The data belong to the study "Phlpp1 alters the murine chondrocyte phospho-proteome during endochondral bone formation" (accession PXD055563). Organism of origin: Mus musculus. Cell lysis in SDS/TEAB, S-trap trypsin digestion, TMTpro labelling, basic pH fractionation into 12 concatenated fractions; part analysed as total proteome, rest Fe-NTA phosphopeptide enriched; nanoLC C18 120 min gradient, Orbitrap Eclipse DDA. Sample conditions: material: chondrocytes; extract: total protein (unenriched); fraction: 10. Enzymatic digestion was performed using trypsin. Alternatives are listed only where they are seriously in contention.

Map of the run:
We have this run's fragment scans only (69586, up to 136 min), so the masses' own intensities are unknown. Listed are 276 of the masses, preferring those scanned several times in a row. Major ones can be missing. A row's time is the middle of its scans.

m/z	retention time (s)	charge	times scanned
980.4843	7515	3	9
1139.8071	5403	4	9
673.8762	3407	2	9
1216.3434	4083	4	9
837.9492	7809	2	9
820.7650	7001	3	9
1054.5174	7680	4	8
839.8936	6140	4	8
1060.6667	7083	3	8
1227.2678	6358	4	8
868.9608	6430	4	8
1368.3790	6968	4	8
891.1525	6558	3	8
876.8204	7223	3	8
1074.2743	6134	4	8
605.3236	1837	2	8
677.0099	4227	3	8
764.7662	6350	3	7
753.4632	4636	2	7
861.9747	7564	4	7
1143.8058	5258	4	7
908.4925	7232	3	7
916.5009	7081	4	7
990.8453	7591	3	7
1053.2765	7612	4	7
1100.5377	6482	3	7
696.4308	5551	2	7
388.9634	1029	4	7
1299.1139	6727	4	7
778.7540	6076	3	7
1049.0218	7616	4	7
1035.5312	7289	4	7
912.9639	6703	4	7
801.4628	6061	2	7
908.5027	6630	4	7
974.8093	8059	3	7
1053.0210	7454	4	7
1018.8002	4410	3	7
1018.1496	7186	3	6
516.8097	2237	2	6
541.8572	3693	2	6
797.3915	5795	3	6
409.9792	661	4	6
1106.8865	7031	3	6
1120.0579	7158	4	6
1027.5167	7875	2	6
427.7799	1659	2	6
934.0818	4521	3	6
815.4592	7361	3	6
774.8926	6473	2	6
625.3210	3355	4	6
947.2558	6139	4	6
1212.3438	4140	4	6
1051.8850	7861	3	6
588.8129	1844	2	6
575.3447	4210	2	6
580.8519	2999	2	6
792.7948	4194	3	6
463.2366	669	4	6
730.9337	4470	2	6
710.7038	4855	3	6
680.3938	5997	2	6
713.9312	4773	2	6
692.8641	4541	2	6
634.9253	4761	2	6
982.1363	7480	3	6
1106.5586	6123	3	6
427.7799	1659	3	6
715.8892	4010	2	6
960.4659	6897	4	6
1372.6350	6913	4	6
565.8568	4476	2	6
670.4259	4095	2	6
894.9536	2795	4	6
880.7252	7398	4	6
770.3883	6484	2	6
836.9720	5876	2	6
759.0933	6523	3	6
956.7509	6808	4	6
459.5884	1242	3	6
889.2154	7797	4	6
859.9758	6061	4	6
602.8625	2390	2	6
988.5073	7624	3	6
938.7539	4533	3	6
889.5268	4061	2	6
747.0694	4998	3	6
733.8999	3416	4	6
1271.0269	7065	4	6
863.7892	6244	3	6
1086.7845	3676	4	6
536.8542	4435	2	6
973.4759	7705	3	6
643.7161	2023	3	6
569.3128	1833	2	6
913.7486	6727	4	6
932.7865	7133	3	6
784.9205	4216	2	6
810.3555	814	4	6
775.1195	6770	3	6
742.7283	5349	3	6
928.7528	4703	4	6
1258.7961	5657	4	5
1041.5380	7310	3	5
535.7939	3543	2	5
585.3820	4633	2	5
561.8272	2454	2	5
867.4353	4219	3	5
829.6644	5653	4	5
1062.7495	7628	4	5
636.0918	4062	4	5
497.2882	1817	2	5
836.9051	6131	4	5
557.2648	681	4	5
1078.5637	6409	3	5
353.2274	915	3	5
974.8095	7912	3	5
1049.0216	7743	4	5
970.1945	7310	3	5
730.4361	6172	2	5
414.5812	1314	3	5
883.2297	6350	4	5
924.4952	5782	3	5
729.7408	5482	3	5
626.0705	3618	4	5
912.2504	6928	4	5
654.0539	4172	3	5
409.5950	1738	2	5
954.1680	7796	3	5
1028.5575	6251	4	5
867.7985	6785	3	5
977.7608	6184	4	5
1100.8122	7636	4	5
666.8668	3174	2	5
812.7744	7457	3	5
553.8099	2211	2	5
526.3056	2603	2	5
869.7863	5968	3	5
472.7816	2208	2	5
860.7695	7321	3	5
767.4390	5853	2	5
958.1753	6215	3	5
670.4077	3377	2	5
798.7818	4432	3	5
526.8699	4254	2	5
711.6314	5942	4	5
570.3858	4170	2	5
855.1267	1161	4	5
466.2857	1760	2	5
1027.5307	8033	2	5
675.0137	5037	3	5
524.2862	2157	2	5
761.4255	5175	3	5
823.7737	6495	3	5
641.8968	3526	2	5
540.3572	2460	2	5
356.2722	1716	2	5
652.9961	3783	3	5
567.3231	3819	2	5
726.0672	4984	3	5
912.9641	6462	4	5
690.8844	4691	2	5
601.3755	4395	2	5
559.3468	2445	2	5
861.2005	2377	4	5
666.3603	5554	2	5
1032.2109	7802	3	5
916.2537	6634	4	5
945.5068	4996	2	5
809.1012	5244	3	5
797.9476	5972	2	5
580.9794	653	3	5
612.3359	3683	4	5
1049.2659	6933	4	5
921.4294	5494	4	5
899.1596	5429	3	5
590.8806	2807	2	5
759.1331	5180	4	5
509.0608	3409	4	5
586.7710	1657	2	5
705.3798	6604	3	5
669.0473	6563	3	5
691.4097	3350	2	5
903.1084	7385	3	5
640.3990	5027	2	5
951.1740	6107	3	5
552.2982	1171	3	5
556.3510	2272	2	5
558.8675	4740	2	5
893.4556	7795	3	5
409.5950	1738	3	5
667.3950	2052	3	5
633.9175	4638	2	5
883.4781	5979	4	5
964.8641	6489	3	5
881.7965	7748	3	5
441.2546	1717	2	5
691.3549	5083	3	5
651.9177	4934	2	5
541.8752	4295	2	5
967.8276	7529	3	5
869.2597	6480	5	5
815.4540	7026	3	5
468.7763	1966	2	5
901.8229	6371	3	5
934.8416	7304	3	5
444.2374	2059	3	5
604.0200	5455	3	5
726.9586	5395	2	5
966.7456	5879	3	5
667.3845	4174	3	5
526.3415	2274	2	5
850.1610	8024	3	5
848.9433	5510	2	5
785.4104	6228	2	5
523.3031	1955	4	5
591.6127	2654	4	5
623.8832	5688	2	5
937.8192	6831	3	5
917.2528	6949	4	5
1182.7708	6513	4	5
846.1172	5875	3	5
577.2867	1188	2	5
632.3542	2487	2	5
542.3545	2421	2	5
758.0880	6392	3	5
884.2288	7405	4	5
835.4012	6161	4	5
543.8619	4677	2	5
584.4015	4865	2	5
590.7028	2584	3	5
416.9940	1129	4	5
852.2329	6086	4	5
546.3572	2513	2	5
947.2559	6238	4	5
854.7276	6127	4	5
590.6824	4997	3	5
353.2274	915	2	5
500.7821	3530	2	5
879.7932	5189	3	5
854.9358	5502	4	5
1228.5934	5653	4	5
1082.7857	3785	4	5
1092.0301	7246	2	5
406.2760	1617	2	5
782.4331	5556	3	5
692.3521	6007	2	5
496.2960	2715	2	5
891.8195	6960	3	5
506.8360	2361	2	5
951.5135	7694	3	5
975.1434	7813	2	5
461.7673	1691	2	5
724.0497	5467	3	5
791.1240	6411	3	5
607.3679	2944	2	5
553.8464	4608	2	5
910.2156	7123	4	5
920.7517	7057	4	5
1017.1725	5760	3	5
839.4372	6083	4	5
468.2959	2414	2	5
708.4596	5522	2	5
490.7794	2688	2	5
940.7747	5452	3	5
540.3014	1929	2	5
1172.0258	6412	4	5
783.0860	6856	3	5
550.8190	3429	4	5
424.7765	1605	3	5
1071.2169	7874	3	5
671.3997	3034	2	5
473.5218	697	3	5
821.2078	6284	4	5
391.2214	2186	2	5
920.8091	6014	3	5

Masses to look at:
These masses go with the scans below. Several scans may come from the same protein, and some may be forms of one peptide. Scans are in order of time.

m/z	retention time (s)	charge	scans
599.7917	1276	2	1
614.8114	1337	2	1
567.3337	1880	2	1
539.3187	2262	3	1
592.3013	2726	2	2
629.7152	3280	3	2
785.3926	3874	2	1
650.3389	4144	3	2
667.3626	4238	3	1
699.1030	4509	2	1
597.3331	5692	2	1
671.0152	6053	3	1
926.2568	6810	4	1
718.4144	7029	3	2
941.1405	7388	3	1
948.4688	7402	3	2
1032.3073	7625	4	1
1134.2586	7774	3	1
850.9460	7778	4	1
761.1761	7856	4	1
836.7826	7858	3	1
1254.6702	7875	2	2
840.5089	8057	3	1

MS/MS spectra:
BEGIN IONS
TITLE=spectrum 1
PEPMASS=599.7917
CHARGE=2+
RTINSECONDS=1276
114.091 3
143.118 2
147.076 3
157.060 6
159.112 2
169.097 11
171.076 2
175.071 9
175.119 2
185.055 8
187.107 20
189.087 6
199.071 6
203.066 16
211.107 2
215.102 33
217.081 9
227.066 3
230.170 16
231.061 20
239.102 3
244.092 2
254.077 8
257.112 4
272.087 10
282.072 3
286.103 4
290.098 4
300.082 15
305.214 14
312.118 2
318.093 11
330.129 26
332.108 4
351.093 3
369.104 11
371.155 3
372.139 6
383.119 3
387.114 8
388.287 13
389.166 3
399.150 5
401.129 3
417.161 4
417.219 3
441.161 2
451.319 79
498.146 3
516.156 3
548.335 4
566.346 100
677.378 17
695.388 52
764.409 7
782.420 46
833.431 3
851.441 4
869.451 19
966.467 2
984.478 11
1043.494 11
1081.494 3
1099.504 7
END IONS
Explained peaks: 566.346 is y2 | 451.319 is y1 | 695.388 is y3 | 782.420 is y4 | 215.102 is b2 | 330.129 is b3 | 231.061 is internal-DD | 187.107 is a2 | 869.451 is y5 | 677.378 is y3-H2O | 203.066 is internal-DS | 300.082 is internal-DDS-H2O | 305.214 is tag ion | 984.478 is y6 | 318.093 is internal-DDS | 272.087 is internal-DSS-H2O | 175.071 is internal-SS | 217.081 is internal-SE | 185.055 is internal-DS-H2O | 1099.504 is y7 | 764.409 is y4-H2O | 157.060 is internal-SS-H2O | 189.087 is internal-SE-CO | 199.071 is internal-SE-H2O | 399.150 is b4-H2O | 417.161 is b4 | 548.335 is y2-H2O | 290.098 is internal-DSS | 332.108 is internal-SED | 851.441 is y5-H2O | 389.166 is a4 | 1081.494 is y7-H2O | 147.076 is internal-SS-CO | 312.118 is b3-H2O | 966.467 is y6-H2O
Candidates, best first:
1. VDDSSEDK[TMTpro], 99%

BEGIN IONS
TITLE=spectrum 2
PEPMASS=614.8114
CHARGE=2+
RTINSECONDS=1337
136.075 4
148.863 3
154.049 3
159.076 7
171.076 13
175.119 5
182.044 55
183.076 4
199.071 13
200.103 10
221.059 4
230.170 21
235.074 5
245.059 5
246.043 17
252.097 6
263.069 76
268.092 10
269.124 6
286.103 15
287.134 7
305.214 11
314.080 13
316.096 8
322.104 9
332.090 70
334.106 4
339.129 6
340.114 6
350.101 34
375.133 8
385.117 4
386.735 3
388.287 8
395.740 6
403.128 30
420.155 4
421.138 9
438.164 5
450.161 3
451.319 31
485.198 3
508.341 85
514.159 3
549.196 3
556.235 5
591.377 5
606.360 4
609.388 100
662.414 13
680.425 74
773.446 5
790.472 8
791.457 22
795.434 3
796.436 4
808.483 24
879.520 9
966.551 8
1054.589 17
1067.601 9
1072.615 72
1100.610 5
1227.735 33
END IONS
Explained peaks: 609.388 is y3 | 508.341 is y2 | 263.069 is b2 | 680.425 is y4 | 332.090 is b3-H2O | 350.101 is b3 | 451.319 is y1 | 403.128 is b4-H2O | 808.483 is y5 | 791.457 is y5-NH3 | 286.103 is b3-CH4SO | 662.414 is y4-H2O | 199.071 is b2-CH4SO | 305.214 is tag ion | 200.103 is internal-AQ | 421.138 is b4 | 879.520 is y6 | 322.104 is a3 | 966.551 is y7 | 790.472 is y5-H2O | 159.076 is internal-SA | 287.134 is internal-SAQ | 395.740 is y5-H2O^2+ | 269.124 is internal-SAQ-H2O | 591.377 is y3-H2O | 245.059 is b2-H2O | 556.235 is b6-CH4SO | 235.074 is a2 | 549.196 is b5 | 485.198 is b5-CH4SO
Candidates, best first:
1. DM[Oxidation]SAQATGK[TMTpro], 99%

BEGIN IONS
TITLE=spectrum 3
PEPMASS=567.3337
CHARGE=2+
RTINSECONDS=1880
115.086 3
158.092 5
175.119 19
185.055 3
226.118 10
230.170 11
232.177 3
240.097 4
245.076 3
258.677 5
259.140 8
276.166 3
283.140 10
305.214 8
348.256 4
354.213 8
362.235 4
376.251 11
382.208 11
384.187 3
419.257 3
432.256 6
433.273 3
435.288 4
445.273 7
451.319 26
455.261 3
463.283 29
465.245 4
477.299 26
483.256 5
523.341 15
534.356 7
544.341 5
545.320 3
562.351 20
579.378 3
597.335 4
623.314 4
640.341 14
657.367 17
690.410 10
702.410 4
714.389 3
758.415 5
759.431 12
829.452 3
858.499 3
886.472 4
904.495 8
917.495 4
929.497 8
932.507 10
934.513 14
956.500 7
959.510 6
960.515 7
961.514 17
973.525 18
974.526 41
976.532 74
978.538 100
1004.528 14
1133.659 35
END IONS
Explained peaks: 1133.659 is prec | 477.299 is b2 | 175.119 is y1 | 657.367 is y6 | 640.341 is y6-NH3 | 759.431 is b5 | 376.251 is b1 | 305.214 is tag ion | 259.140 is y2-NH3 | 432.256 is y4 | 158.092 is y1-NH3 | 758.415 is y7 | 348.256 is a1 | 702.410 is b4 | 276.166 is y2 | 858.499 is b6
Candidates, best first:
1. [TMTpro]-ATPQGVTR, 99%

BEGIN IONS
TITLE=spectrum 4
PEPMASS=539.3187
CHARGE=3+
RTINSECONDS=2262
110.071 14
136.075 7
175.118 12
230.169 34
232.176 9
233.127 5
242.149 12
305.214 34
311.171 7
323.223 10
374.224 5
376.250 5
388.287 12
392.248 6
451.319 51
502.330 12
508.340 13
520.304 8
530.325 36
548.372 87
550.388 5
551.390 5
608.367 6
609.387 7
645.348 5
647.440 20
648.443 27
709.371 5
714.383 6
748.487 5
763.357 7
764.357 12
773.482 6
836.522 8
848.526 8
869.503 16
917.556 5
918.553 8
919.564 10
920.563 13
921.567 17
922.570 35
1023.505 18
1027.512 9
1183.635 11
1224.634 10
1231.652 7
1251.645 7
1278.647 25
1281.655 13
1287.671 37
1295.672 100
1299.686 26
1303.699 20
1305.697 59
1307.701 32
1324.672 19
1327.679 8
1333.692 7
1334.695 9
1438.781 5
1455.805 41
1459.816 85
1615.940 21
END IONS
Explained peaks: 451.319 is y1 | 305.214 is tag ion | 1615.940 is prec | 869.503 is y5 | 508.340 is y2 | 520.304 is b3 | 609.387 is y3 | 136.075 is Y immonium | 374.224 is b5^2+
Candidates, best first:
1. [TMTpro]-GTGARPYTGK[TMTpro], 90%

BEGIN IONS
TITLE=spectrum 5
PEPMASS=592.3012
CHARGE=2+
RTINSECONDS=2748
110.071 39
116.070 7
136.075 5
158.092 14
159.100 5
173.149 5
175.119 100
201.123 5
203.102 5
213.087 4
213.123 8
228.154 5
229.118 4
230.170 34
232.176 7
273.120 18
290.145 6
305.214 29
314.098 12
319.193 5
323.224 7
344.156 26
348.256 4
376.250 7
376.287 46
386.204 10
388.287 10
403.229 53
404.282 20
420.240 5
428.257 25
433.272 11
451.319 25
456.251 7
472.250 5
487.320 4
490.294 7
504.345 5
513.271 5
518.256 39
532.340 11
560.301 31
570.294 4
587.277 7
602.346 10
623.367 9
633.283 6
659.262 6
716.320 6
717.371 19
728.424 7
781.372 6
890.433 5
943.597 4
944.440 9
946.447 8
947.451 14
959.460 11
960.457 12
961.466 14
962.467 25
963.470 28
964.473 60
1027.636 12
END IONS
Explained peaks: 175.119 is y1 | 403.229 is y3 | 376.287 is a1 | 518.256 is y4 | 560.301 is prec-CH4SO^2+ | 305.214 is tag ion | 404.282 is b1 | 717.371 is b4-CH4SO | 273.120 is y2-NH3 | 158.092 is y1-NH3 | 386.204 is y3-NH3 | 602.346 is b3-CH4SO | 290.145 is y2 | 716.320 is y6-CH4SO | 633.283 is y5 | 781.372 is b4 | 487.320 is b2-CH4SO
Candidates, best first:
1. [TMTpro]-VM[Oxidation]DDLDR, 99%

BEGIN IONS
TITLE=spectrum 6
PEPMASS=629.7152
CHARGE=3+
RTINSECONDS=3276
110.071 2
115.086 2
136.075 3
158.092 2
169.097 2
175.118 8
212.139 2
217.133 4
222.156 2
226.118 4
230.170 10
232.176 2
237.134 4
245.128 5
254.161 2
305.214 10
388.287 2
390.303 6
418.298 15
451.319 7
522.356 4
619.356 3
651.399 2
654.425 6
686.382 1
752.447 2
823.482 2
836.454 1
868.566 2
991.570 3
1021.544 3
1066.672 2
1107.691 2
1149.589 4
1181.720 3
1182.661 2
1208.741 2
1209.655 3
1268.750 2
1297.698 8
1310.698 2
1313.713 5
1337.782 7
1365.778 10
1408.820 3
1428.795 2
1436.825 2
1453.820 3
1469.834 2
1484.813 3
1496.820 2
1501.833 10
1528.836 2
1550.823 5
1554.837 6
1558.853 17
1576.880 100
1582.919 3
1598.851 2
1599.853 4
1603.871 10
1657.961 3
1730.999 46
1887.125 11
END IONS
Explained peaks: 418.298 is b1 | 1887.125 is prec | 1365.778 is b10 | 305.214 is tag ion | 1337.782 is a10 | 451.319 is y1 | 654.425 is b3-NH3 | 390.303 is a1 | 522.356 is y2 | 991.570 is y7 | 1408.820 is a11 | 823.482 is y5 | 752.447 is y4 | 651.399 is y3 | 1469.834 is y11 | 1436.825 is b11
Candidates, best first:
1. [TMTpro]-IPRPQPAATEAK[TMTpro], 90%

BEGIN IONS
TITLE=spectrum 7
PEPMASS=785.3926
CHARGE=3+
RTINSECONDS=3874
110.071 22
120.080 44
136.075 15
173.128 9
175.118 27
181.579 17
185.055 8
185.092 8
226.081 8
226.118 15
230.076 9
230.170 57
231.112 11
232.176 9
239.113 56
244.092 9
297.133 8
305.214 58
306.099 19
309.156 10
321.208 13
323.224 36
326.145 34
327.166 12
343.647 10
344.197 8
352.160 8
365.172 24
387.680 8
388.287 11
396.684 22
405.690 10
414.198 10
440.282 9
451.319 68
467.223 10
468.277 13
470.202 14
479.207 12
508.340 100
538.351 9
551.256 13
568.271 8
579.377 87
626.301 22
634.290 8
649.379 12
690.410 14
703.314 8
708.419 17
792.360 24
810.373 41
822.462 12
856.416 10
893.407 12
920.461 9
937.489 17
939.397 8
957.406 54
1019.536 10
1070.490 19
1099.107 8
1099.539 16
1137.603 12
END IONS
Explained peaks: 508.340 is y2 | 579.377 is y3 | 451.319 is y1 | 305.214 is tag ion | 239.113 is b2 | 957.406 is b9 | 120.080 is F immonium | 810.373 is b8 | 326.145 is b3 | 792.360 is b8-H2O | 396.684 is b8-H2O^2+ | 110.071 is H immonium | 1070.490 is b10 | 708.419 is y4 | 937.489 is y6 | 226.118 is internal-PQ | 690.410 is y4-H2O | 470.202 is b9-H2O^2+ | 551.256 is b5 | 893.407 is b9-CH4SO | 327.166 is internal-PQT | 479.207 is b9^2+ | 1137.603 is y8 | 822.462 is y5 | 414.198 is internal-SPQT | 1019.536 is y7-NH3 | 309.156 is internal-PQT-H2O | 405.690 is b8^2+ | 920.461 is y6-NH3 | 230.076 is internal-DN | 244.092 is internal-NE | 939.397 is b9-H2O | 226.081 is internal-NE-H2O | 185.092 is internal-SP | 634.290 is b6-H2O
Candidates, best first:
1. THSPQTSAM[Oxidation]LFTVDNEAGK[TMTpro], 99%

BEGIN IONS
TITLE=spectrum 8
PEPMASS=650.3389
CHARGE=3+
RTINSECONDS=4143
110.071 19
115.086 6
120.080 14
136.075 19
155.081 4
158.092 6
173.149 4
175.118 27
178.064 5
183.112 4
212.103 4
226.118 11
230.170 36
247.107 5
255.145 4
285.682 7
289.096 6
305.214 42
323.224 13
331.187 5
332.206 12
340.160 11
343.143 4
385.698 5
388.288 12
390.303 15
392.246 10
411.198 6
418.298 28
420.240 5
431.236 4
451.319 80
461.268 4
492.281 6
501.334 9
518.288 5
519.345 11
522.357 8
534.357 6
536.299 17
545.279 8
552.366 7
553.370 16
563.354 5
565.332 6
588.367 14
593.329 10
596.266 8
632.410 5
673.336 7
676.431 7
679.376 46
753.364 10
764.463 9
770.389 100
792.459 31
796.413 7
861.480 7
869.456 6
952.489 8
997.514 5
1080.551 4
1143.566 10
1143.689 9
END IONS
Explained peaks: 770.389 is y7 | 679.376 is b3 | 305.214 is tag ion | 792.459 is b4 | 418.298 is b1 | 175.118 is y1 | 390.303 is a1 | 519.345 is b2 | 340.160 is internal-PQN | 753.364 is y7-NH3 | 501.334 is b2-H2O | 764.463 is a4 | 545.279 is y5 | 952.489 is b5 | 673.336 is y6 | 158.092 is y1-NH3 | 869.456 is y8 | 411.198 is internal-PQNA | 997.514 is y9 | 385.698 is y7^2+ | 1080.551 is b6 | 431.236 is y4
Candidates, best first:
1. [TMTpro]-ITC[Carbamidomethyl]LC[Carbamidomethyl]QVPQNAANR, 99%

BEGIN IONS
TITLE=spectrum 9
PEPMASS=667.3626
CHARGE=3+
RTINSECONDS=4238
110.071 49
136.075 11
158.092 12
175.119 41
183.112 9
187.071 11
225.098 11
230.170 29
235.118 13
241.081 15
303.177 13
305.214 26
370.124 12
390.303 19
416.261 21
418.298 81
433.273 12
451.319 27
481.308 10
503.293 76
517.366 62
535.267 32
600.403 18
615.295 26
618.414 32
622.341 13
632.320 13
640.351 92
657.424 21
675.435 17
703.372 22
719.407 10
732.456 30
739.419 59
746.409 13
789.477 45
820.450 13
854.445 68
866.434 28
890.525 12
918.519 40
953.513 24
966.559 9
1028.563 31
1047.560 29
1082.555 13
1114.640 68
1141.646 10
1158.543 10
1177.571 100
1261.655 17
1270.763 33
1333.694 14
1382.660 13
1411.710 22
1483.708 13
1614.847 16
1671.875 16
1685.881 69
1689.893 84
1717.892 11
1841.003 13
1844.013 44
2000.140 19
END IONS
Explained peaks: 640.351 is y6 | 418.298 is b1 | 503.293 is y5 | 854.445 is y8 | 517.366 is b2 | 739.419 is y7 | 110.071 is H immonium | 789.477 is b6 | 175.119 is y1 | 918.519 is b7 | 618.414 is b3 | 732.456 is b5 | 1047.560 is b8 | 305.214 is tag ion | 953.513 is y9 | 416.261 is y4 | 657.424 is b4-H2O | 390.303 is a1 | 600.403 is b3-H2O | 1261.655 is b10 | 675.435 is b4 | 1082.555 is y10 | 1483.708 is y15 | 303.177 is y3 | 1382.660 is y14 | 622.341 is y6-H2O | 890.525 is a7 | 158.092 is y1-NH3 | 187.071 is internal-GE | 225.098 is internal-HS
Candidates, best first:
1. [TMTpro]-LVTGGGEEVDVHSLGAR, 99%

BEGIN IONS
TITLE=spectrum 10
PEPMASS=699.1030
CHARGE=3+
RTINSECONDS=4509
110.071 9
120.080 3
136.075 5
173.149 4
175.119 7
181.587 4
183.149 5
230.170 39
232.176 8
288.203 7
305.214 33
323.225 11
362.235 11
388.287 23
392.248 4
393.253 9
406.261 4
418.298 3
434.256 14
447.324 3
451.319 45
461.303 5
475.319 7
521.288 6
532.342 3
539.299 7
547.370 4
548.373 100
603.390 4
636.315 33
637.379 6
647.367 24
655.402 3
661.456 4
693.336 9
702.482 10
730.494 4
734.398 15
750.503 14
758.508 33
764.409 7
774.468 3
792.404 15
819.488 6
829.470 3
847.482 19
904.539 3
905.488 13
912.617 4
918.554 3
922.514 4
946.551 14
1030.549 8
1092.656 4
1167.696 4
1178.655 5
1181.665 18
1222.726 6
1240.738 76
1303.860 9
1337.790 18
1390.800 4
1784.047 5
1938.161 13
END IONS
Explained peaks: 548.373 is y2 | 451.319 is y1 | 758.508 is y4 | 636.315 is b3 | 305.214 is tag ion | 1337.790 is b7 | 792.404 is b5 | 434.256 is b1 | 905.488 is b6 | 702.482 is internal-GVLK[TMTpro] | 693.336 is b4 | 764.409 is a5 | 521.288 is b2 | 406.261 is a1 | 661.456 is y3 | 730.494 is y8^2+ | 774.468 is b9^2+
Candidates, best first:
1. [TMTpro]-ESDGVLK[TMTpro]PLPK[TMTpro], 99%

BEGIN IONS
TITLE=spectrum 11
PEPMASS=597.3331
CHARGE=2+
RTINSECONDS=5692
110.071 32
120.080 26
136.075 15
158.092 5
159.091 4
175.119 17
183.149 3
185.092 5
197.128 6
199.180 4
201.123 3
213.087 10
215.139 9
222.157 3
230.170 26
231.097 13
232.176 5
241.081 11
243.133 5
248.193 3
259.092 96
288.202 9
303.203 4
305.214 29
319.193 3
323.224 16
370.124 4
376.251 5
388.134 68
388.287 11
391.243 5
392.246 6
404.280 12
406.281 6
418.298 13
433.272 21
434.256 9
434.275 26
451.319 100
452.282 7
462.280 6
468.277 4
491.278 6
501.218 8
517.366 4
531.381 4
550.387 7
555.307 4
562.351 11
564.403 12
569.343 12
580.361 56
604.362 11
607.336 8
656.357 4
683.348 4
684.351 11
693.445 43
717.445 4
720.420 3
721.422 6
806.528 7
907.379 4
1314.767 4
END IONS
Explained peaks: 451.319 is y1 | 259.092 is b2 | 388.134 is b3 | 580.361 is y2 | 693.445 is y3 | 305.214 is tag ion | 231.097 is a2 | 241.081 is b2-H2O | 562.351 is y2-H2O | 215.139 is internal-EI-CO | 501.218 is b4 | 806.528 is y4 | 243.133 is internal-EI | 370.124 is b3-H2O
Candidates, best first:
1. [Acetyl]-SEEILEK[TMTpro], 60%
2. [Acetyl]-SEIELEK[TMTpro], 15%
3. anything else, 25%
The order of two neighbouring residues is in doubt.

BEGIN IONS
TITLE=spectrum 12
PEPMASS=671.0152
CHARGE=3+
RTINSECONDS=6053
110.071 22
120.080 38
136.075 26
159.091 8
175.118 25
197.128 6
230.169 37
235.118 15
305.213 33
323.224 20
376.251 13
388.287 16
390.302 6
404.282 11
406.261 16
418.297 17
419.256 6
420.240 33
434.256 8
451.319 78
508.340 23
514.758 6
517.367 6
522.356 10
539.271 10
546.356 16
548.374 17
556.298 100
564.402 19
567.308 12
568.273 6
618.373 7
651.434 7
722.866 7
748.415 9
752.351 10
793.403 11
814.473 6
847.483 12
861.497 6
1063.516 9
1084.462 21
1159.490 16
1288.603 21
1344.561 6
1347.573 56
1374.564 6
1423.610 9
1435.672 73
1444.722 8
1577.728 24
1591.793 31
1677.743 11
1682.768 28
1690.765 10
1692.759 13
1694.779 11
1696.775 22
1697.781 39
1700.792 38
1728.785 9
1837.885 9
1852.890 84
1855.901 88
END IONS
Explained peaks: 451.319 is y1 | 120.080 is F immonium | 420.240 is b1 | 305.213 is tag ion | 1591.793 is y11 | 508.340 is y2 | 567.308 is b2 | 793.403 is b4 | 1444.722 is y10 | 722.866 is y10^2+
Candidates, best first:
1. [TMTpro]-DFPELTMEVDGK[TMTpro] with a sodium ion in place of a proton (+21.982 Da); the site is not settled, 35%
2. anything else, 65%

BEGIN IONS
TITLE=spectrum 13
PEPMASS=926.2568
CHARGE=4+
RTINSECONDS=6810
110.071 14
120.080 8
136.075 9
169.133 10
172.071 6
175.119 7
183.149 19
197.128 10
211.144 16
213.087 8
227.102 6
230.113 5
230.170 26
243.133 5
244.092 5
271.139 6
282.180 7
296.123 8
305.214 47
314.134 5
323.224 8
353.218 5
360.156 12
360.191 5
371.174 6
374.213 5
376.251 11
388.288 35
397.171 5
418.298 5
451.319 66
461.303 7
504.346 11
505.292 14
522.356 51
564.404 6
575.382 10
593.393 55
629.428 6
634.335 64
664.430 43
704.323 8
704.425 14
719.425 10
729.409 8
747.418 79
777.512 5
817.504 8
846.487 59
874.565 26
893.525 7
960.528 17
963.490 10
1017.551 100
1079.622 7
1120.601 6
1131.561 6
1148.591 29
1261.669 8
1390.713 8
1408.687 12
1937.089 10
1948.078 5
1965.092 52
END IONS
Explained peaks: 1017.551 is b7 | 747.418 is b4 | 451.319 is y1 | 634.335 is b3 | 846.487 is b5 | 593.393 is y3 | 1965.092 is b13 | 522.356 is y2 | 305.214 is tag ion | 664.430 is y4 | 1148.591 is b8 | 874.565 is y6 | 183.149 is internal-PL-CO | 960.528 is b6 | 211.144 is internal-PL | 704.425 is internal-EAAK[TMTpro] | 505.292 is b2 | 376.251 is b1 | 504.346 is y2-H2O | 575.382 is y3-H2O | 169.133 is internal-PV-CO | 197.128 is internal-PV | 1937.089 is a13 | 719.425 is a4 | 136.075 is Y immonium | 1390.713 is b10 | 704.323 is internal-PVYTQD | 1261.669 is b9 | 729.409 is b4-H2O | 282.180 is internal-PLA | 1131.561 is b8-NH3 | 271.139 is internal-VNG | 629.428 is internal-K[TMTpro]PV | 172.071 is internal-NG | 371.174 is internal-C[Carbamidomethyl]PL | 1120.601 is a8 | 1948.078 is b13-NH3 | 360.191 is internal-PVY | 244.092 is internal-QD | 230.113 is internal-TQ | 777.512 is y5 | 243.133 is internal-EI | 353.218 is internal-PLAA
Candidates, best first:
1. [TMTpro]-AEEIVNGMIEAAK[TMTpro]PVYTQDC[Carbamidomethyl]PLAAAK[TMTpro], 99%

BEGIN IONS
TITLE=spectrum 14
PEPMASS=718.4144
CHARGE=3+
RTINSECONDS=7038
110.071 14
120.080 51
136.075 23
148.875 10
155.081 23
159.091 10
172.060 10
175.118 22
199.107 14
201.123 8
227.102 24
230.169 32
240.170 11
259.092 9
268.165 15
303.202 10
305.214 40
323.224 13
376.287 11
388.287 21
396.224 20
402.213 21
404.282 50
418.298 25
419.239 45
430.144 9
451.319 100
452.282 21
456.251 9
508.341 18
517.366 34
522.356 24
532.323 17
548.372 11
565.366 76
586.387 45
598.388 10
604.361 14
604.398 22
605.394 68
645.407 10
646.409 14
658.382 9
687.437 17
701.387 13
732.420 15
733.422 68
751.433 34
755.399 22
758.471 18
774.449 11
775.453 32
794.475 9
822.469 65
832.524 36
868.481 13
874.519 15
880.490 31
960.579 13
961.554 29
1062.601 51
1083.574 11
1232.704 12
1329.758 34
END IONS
Explained peaks: 451.319 is y1 | 565.366 is b2 | 605.394 is y3 | 1062.601 is y8 | 120.080 is F immonium | 305.214 is tag ion | 832.524 is b5 | 452.282 is b1 | 396.224 is internal-PGLQ | 508.341 is y2 | 268.165 is internal-IPG | 960.579 is b6 | 303.202 is y3^2+
Candidates, best first:
1. [TMTpro]-FIPGLQMLSDAAPGK[TMTpro], 99%

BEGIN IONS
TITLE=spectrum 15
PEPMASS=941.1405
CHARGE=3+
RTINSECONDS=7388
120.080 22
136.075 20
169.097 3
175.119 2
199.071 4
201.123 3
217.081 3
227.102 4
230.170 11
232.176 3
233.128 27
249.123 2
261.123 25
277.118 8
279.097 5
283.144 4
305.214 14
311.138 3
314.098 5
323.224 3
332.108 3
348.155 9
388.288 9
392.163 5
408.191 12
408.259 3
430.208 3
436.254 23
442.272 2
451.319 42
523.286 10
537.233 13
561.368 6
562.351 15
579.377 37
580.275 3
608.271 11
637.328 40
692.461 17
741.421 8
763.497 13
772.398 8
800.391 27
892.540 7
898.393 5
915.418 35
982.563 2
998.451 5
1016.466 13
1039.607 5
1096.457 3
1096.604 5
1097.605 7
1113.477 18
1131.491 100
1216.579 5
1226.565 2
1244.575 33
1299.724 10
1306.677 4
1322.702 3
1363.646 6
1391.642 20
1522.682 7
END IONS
Explained peaks: 1131.491 is b7 | 451.319 is y1 | 637.328 is b3 | 579.377 is y2 | 915.418 is b5 | 1244.575 is b8 | 800.391 is b4 | 233.128 is internal-PY-CO | 261.123 is internal-PY | 436.254 is b1 | 120.080 is F immonium | 136.075 is Y immonium | 1391.642 is b9 | 1113.477 is b7-H2O | 692.461 is y3 | 562.351 is y2-NH3 | 305.214 is tag ion | 537.233 is internal-PYFE | 1016.466 is b6 | 763.497 is y4 | 408.191 is internal-PYF | 608.271 is internal-PYFEA | 523.286 is b2 | 1299.724 is y8 | 348.155 is internal-FEA | 772.398 is a4 | 277.118 is internal-FE | 1522.682 is b10 | 892.540 is y5 | 1363.646 is a9 | 561.368 is y2-H2O | 392.163 is internal-MPY | 1216.579 is a8 | 1039.607 is y6 | 314.098 is internal-DTD-H2O | 898.393 is b5-NH3 | 279.097 is internal-YD | 998.451 is b6-H2O | 283.144 is internal-YF-CO | 199.071 is internal-DT-H2O | 217.081 is internal-DT | 332.108 is internal-DTD | 408.259 is a1 | 311.138 is internal-YF | 249.123 is internal-FE-CO | 1226.565 is b8-H2O
Candidates, best first:
1. [TMTpro]-MSNYDTDLFMPYFEAIQK[TMTpro], 99%

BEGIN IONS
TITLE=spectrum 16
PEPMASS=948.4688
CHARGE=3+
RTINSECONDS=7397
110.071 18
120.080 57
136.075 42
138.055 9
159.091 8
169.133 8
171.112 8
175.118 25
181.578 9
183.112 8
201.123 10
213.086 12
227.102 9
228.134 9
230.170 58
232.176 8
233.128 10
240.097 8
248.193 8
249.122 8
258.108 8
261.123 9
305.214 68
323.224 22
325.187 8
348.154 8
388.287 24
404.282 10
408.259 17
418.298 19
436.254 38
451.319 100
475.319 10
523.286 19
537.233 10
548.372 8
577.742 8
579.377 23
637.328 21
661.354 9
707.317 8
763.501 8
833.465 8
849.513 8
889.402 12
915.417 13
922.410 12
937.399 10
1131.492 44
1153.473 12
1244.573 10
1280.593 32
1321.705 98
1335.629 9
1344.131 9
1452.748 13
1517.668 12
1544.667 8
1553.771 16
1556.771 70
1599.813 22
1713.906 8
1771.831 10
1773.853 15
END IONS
Relative to scan 15, this peptide measures about 21.98 Da heavier. Shared peaks include scan 15's b2, b3, b5, b7, b8, y1, y2 and y4. Shifted by that mass: that scan's y8 to 1321.705.
Explained peaks: 451.319 is y1 | 1321.705 is y8 | 305.214 is tag ion | 120.080 is F immonium | 1131.492 is b7 | 136.075 is Y immonium | 436.254 is b1 | 579.377 is y2 | 1599.813 is y10 | 637.328 is b3 | 523.286 is b2 | 408.259 is a1 | 1452.748 is y9 | 915.417 is b5 | 1244.573 is b8 | 233.128 is internal-PY-CO | 261.123 is internal-PY | 661.354 is y8^2+ | 763.501 is y4
Candidates, best first:
1. [TMTpro]-MSNYDTDLFMPYFEAIQK[TMTpro] plus a sodium ion in place of a proton (+21.982 Da), site not determined, 90%

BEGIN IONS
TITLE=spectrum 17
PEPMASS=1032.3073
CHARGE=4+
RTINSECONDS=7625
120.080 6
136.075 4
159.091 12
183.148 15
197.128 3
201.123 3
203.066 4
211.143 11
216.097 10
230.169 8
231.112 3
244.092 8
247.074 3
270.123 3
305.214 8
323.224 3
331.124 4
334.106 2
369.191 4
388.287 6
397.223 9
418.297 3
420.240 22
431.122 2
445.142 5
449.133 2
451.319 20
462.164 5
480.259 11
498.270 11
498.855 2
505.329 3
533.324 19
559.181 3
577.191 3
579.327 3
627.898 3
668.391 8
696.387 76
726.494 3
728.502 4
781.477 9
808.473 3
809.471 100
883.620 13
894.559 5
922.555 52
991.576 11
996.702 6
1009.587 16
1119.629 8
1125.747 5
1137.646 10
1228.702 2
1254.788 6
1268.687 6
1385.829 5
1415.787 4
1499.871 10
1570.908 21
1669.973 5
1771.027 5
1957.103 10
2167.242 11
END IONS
Explained peaks: 809.471 is b4 | 696.387 is b3 | 922.555 is b5 | 420.240 is b1 | 1570.908 is y8 | 451.319 is y1 | 533.324 is b2 | 1009.587 is b6 | 183.148 is internal-PI-CO | 883.620 is y2 | 159.091 is W immonium | 498.270 is internal-PIWT | 991.576 is b6-H2O | 211.143 is internal-PI | 2167.242 is y13 | 1957.103 is y11 | 1499.871 is y7 | 1137.646 is b7 | 216.097 is internal-SQ | 397.223 is internal-PIW | 781.477 is a4 | 1119.629 is b7-H2O | 305.214 is tag ion | 244.092 is internal-DQ | 668.391 is a3 | 120.080 is F immonium | 1254.788 is y5 | 996.702 is y3 | 1268.687 is b8 | 894.559 is a5 | 1385.829 is y6 | 1771.027 is y10 | 1669.973 is y9 | 462.164 is internal-SQMD | 1125.747 is y4 | 331.124 is internal-SDQ | 203.066 is internal-DS | 136.075 is Y immonium | 247.074 is internal-MD | 197.128 is internal-VP | 201.123 is internal-IS | 627.898 is y5^2+ | 505.329 is a2 | 449.133 is internal-MDSD | 498.855 is y3^2+ | 334.106 is internal-MDS
Candidates, best first:
1. [TMTpro]-DLYLISQMDSDQFVPIWTVANMEEIK[TMTpro]K[TMTpro], 99%

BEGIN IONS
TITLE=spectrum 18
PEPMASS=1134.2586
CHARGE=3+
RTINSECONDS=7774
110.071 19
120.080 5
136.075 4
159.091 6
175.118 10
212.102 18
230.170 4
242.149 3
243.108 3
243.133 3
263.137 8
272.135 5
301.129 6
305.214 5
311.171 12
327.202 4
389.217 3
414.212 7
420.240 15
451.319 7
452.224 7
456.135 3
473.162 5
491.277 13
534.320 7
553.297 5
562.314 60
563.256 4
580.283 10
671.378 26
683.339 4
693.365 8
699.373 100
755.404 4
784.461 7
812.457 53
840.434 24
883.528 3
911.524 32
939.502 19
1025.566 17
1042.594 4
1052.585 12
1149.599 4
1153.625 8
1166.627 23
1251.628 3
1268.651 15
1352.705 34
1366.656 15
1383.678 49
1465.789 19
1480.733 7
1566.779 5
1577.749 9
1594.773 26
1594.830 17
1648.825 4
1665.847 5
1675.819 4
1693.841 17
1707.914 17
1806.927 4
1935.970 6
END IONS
Explained peaks: 699.373 is b4 | 562.314 is b3 | 812.457 is b5 | 1383.678 is b10 | 1352.705 is y10 | 911.524 is b6 | 671.378 is a4 | 1594.773 is b12 | 840.434 is y6 | 1166.627 is y9 | 1465.789 is y11 | 939.502 is y7 | 110.071 is H immonium | 212.102 is internal-PN | 1594.830 is y12 | 1707.914 is y13 | 1693.841 is b13 | 1025.566 is b7 | 1268.651 is b9 | 420.240 is b1 | 1366.656 is b10-NH3 | 491.277 is b2 | 311.171 is internal-PNV | 1052.585 is y8 | 580.283 is y4 | 175.118 is y1 | 1577.749 is b12-NH3 | 693.365 is y5 | 1153.625 is b8 | 452.224 is y3 | 414.212 is internal-IWN | 1480.733 is b11 | 784.461 is a5 | 534.320 is a3 | 1935.970 is b15 | 159.091 is W immonium | 301.129 is internal-WN | 1665.847 is a13 | 120.080 is F immonium | 1566.779 is a12 | 272.135 is y2-NH3 | 553.297 is internal-PNVLE | 473.162 is internal-NQDD | 305.214 is tag ion | 563.256 is y4-NH3 | 1675.819 is b13-H2O | 1806.927 is b14 | 327.202 is internal-LVN | 683.339 is b10-H2O^2+ | 1149.599 is y9-NH3 | 136.075 is Y immonium | 883.528 is a6 | 243.108 is internal-NQ | 1251.628 is b9-NH3 | 389.217 is internal-FIQ | 243.133 is internal-LE | 242.149 is internal-IQ
Candidates, best first:
1. [TMTpro]-DAAHLVNQDDPNVLEIWNLVFIQYNR, 99%

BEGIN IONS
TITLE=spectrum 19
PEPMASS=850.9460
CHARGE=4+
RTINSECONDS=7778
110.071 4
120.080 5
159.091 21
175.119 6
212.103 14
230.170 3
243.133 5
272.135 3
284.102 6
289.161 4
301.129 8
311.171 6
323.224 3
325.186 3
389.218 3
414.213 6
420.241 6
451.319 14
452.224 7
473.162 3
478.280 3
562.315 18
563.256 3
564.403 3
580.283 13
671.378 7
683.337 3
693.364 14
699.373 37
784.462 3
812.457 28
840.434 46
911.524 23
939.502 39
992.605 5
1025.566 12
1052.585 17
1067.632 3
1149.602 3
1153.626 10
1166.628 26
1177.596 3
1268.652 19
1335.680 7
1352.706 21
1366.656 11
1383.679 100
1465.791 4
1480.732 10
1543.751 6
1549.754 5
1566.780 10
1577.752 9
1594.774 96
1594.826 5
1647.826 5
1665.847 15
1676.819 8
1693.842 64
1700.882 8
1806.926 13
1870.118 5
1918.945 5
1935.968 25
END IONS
The same neutral mass as scan 18, in a different charge state and at about the same time. The peaks in common include scan 18's y5, y6, y7, y8, y9, y10, y11 and y12.
Explained peaks: 1383.679 is b10 | 1594.774 is b12 | 1693.842 is b13 | 840.434 is y6 | 939.502 is y7 | 699.373 is b4 | 812.457 is b5 | 1166.628 is y9 | 1935.968 is b15 | 911.524 is b6 | 1352.706 is y10 | 159.091 is W immonium | 1268.652 is b9 | 562.315 is b3 | 1052.585 is y8 | 1665.847 is a13 | 212.103 is internal-PN | 693.364 is y5 | 580.283 is y4 | 1806.926 is b14 | 1025.566 is b7 | 1366.656 is b10-NH3 | 1566.780 is a12 | 1153.626 is b8 | 1480.732 is b11 | 1577.752 is b12-NH3 | 1700.882 is prec^2+ | 301.129 is internal-WN | 1676.819 is b13-NH3 | 452.224 is y3 | 671.378 is a4 | 1335.680 is y10-NH3 | 414.213 is internal-IWN | 311.171 is internal-PNV | 175.119 is y1 | 420.241 is b1 | 1918.945 is b15-NH3 | 120.080 is F immonium | 243.133 is internal-LE | 1594.826 is y12 | 110.071 is H immonium | 1465.791 is y11 | 289.161 is y2 | 272.135 is y2-NH3 | 784.462 is a5 | 1149.602 is y9-NH3 | 683.337 is b10-H2O^2+ | 473.162 is internal-NQDD | 389.218 is internal-FIQ | 563.256 is y4-NH3
Candidates, best first:
1. [TMTpro]-DAAHLVNQDDPNVLEIWNLVFIQYNR, 99%

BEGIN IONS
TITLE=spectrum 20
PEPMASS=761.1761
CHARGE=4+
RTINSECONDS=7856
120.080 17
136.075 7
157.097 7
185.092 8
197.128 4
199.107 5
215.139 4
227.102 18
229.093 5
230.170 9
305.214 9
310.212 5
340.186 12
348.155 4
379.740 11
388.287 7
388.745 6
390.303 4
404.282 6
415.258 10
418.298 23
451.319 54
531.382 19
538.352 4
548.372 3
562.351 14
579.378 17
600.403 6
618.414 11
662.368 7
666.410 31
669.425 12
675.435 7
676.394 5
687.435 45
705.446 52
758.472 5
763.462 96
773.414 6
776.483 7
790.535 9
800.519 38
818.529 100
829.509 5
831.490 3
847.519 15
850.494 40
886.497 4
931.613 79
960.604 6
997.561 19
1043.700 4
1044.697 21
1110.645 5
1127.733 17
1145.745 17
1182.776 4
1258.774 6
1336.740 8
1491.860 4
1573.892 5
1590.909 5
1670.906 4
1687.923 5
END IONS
Explained peaks: 818.529 is b5 | 763.462 is y4 | 931.613 is b6 | 451.319 is y1 | 705.446 is b4 | 687.435 is b4-H2O | 850.494 is y5 | 800.519 is b5-H2O | 666.410 is y3 | 418.298 is b1 | 1044.697 is b7 | 531.382 is b2 | 997.561 is y6 | 227.102 is internal-PE | 1145.745 is b8 | 120.080 is F immonium | 579.378 is y2 | 1127.733 is b8-H2O | 562.351 is y2-NH3 | 340.186 is internal-PEL | 618.414 is b3 | 305.214 is tag ion | 790.535 is a5 | 185.092 is internal-SP | 1336.740 is y9 | 157.097 is internal-SP-CO | 1258.774 is b9-H2O | 600.403 is b3-H2O | 1110.645 is y7 | 229.093 is internal-NN | 199.107 is internal-PE-CO | 1687.923 is b13-H2O | 1573.892 is b12-H2O | 215.139 is internal-LT | 197.128 is internal-LT-H2O | 390.303 is a1
Candidates, best first:
1. [TMTpro]-LLSSLLLTMSNNNPELFSPSQK[TMTpro], 99%

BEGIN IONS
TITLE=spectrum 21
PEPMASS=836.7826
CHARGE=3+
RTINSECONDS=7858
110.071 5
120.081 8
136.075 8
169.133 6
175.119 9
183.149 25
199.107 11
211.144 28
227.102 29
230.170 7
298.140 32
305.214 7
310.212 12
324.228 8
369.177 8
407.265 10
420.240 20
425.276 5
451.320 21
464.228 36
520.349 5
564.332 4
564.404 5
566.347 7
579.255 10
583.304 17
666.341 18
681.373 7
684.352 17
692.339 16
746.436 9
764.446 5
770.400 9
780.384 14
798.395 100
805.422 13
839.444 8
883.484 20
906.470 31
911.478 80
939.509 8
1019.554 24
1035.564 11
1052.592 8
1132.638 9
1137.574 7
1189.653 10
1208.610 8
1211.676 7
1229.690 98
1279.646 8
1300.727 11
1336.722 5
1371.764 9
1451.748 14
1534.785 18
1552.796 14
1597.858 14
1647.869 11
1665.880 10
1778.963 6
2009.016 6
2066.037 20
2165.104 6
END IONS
Explained peaks: 798.395 is b4 | 1229.690 is y11 | 911.478 is b5 | 464.228 is y4 | 298.140 is internal-PEA | 906.470 is y8 | 227.102 is internal-PE | 211.144 is internal-LP | 183.149 is internal-LP-CO | 1019.554 is y9 | 883.484 is a5 | 420.240 is b1 | 666.341 is b3-H2O | 684.352 is b3 | 583.304 is b2 | 692.339 is y6 | 1597.858 is y15 | 780.384 is b4-H2O | 805.422 is y7 | 1300.727 is y12 | 199.107 is internal-PE-CO | 579.255 is y5 | 1132.638 is y10 | 770.400 is a4 | 1371.764 is y13 | 175.119 is y1 | 1279.646 is b9 | 1208.610 is b8 | 369.177 is internal-PEAA | 324.228 is internal-PLL | 136.075 is Y immonium | 1137.574 is b7 | 1211.676 is y11-H2O | 305.214 is tag ion | 425.276 is internal-PLLT
Candidates, best first:
1. [TMTpro]-DYTNLPEAAPLLTILDMSAR, 99%

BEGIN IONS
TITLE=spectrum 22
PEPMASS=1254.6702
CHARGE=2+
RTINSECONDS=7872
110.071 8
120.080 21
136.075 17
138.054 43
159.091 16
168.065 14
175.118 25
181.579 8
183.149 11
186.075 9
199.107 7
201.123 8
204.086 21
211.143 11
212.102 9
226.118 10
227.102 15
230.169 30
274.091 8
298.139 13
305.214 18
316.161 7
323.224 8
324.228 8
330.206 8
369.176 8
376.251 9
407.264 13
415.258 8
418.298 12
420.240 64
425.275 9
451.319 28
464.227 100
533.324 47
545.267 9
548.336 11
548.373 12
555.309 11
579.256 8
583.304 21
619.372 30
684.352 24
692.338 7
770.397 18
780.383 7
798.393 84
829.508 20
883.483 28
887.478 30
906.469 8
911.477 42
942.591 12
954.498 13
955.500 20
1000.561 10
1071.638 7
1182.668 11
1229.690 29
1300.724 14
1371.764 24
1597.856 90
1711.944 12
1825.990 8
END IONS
Same neutral mass as scan 21, in a different charge state and at about the same time. Shared peaks include scan 21's y4, y5, y6, y8, y11, y12, y13 and y15.
Explained peaks: 464.227 is y4 | 1597.856 is y15 | 798.393 is b4 | 420.240 is b1 | 911.477 is b5 | 1229.690 is y11 | 883.483 is a5 | 175.118 is y1 | 1371.764 is y13 | 684.352 is b3 | 583.304 is b2 | 770.397 is a4 | 305.214 is tag ion | 136.075 is Y immonium | 227.102 is internal-PE | 1300.724 is y12 | 298.139 is internal-PEA | 555.309 is a2 | 183.149 is internal-LP-CO | 211.143 is internal-LP | 425.275 is internal-PLLT | 324.228 is internal-PLL | 579.256 is y5 | 369.176 is internal-PEAA | 906.469 is y8 | 780.383 is b4-H2O | 692.338 is y6 | 316.161 is y3-NH3 | 199.107 is internal-PE-CO
Candidates, best first:
1. [TMTpro]-DYTNLPEAAPLLTILDMSAR, 99%

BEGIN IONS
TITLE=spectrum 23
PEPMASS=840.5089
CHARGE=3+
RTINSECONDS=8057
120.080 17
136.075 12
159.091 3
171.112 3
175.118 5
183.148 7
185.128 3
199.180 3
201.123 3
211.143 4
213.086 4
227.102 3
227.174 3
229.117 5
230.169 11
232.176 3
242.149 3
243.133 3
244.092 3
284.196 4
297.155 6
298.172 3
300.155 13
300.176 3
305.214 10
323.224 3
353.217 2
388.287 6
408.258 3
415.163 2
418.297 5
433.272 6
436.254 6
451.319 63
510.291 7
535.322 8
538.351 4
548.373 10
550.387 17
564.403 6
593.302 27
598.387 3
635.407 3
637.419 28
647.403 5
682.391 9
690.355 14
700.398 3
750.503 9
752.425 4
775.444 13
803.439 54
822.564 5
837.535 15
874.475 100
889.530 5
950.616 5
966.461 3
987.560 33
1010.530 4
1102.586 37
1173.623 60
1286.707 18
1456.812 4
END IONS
Explained peaks: 874.475 is b5 | 451.319 is y1 | 1173.623 is b8 | 803.439 is b4 | 1102.586 is b7 | 987.560 is b6 | 637.419 is y3 | 593.302 is b2 | 1286.707 is b9 | 550.387 is y2 | 837.535 is y5 | 690.355 is b3 | 300.155 is internal-ALD | 775.444 is a4 | 305.214 is tag ion | 750.503 is y4 | 510.291 is internal-PLALD | 183.148 is internal-PL-CO | 433.272 is b1 | 229.117 is internal-LD | 950.616 is y6 | 1456.812 is b11 | 211.143 is internal-PL | 284.196 is internal-ILG | 171.112 is internal-LG | 201.123 is internal-LS | 199.180 is internal-IL-CO | 227.174 is internal-IL | 185.128 is internal-LA
Candidates, best first:
1. [TMTpro]-QC[Carbamidomethyl]PLALDAILGLLSLSVK[TMTpro], 99%

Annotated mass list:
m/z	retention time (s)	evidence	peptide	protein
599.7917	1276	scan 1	VDDSSEDK[TMTpro]	Aars1
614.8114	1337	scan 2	DM[Oxidation]SAQATGK[TMTpro]	Aars1
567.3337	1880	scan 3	[TMTpro]-ATPQGVTR	Larp4
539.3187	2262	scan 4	[TMTpro]-GTGARPYTGK[TMTpro]	Aars1
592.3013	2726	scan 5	[TMTpro]-VM[Oxidation]DDLDR	Aars1
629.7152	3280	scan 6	[TMTpro]-IPRPQPAATEAK[TMTpro]	Larp4
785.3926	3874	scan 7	THSPQTSAM[Oxidation]LFTVDNEAGK[TMTpro]	Aars1
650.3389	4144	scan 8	[TMTpro]-ITC[Carbamidomethyl]LC[Carbamidomethyl]QVPQNAANR	Aars1
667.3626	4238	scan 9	[TMTpro]-LVTGGGEEVDVHSLGAR	Nxn
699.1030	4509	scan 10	[TMTpro]-ESDGVLK[TMTpro]PLPK[TMTpro]	Aars1
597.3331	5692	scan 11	[Acetyl]-SEEILEK[TMTpro] (uncertain)	-
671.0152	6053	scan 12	[TMTpro]-DFPELTMEVDGK[TMTpro] plus a sodium ion in place of a proton (+21.982 Da), site not determined (only a guess)	Atp6v1a, if the peptide is right
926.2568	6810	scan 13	[TMTpro]-AEEIVNGMIEAAK[TMTpro]PVYTQDC[Carbamidomethyl]PLAAAK[TMTpro]	Aars1
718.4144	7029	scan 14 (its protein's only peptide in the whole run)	[TMTpro]-FIPGLQMLSDAAPGK[TMTpro]	Tfb1m (rests on one peptide)
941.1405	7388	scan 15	[TMTpro]-MSNYDTDLFMPYFEAIQK[TMTpro]	Aars1
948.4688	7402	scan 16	[TMTpro]-MSNYDTDLFMPYFEAIQK[TMTpro], carrying a sodium ion in place of a proton (+21.982 Da) at an undetermined site	Aars1
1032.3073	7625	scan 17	[TMTpro]-DLYLISQMDSDQFVPIWTVANMEEIK[TMTpro]K[TMTpro]	Larp4
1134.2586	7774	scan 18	[TMTpro]-DAAHLVNQDDPNVLEIWNLVFIQYNR	Aars1
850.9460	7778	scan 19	[TMTpro]-DAAHLVNQDDPNVLEIWNLVFIQYNR	Aars1
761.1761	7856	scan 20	[TMTpro]-LLSSLLLTMSNNNPELFSPSQK[TMTpro]	Anapc7
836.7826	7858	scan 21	[TMTpro]-DYTNLPEAAPLLTILDMSAR	Nxn
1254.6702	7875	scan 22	[TMTpro]-DYTNLPEAAPLLTILDMSAR	Nxn
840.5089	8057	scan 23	[TMTpro]-QC[Carbamidomethyl]PLALDAILGLLSLSVK[TMTpro]	Anapc7

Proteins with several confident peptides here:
- Scans 1, 2, 4, 5, 7, 8, 10, 13, 15, 16, 18 and 19: 10 peptides of Alanine--tRNA ligase, cytoplasmic (Aars1, Q8BGQ7). These scans cover residues 199-235, 255-282, 551-558, 652-677, 825-831, 880-912 and 935-943 of its 968 residues.
- Scans 3, 6 and 17: 3 peptides of La-related protein 4 (Larp4, Q8BWW4). These scans cover residues 135-161, 455-466 and 698-705 of its 719 residues.
- Scans 9, 21 and 22: 2 peptides of Nucleoredoxin (Nxn, P97346). These scans cover residues 13-29 and 384-403 of its 435 residues.
- Scans 20 and 23: 2 peptides of Anaphase-promoting complex subunit 7 (Anapc7, Q9WVM3). These scans cover residues 21-42 and 164-181 of its 565 residues.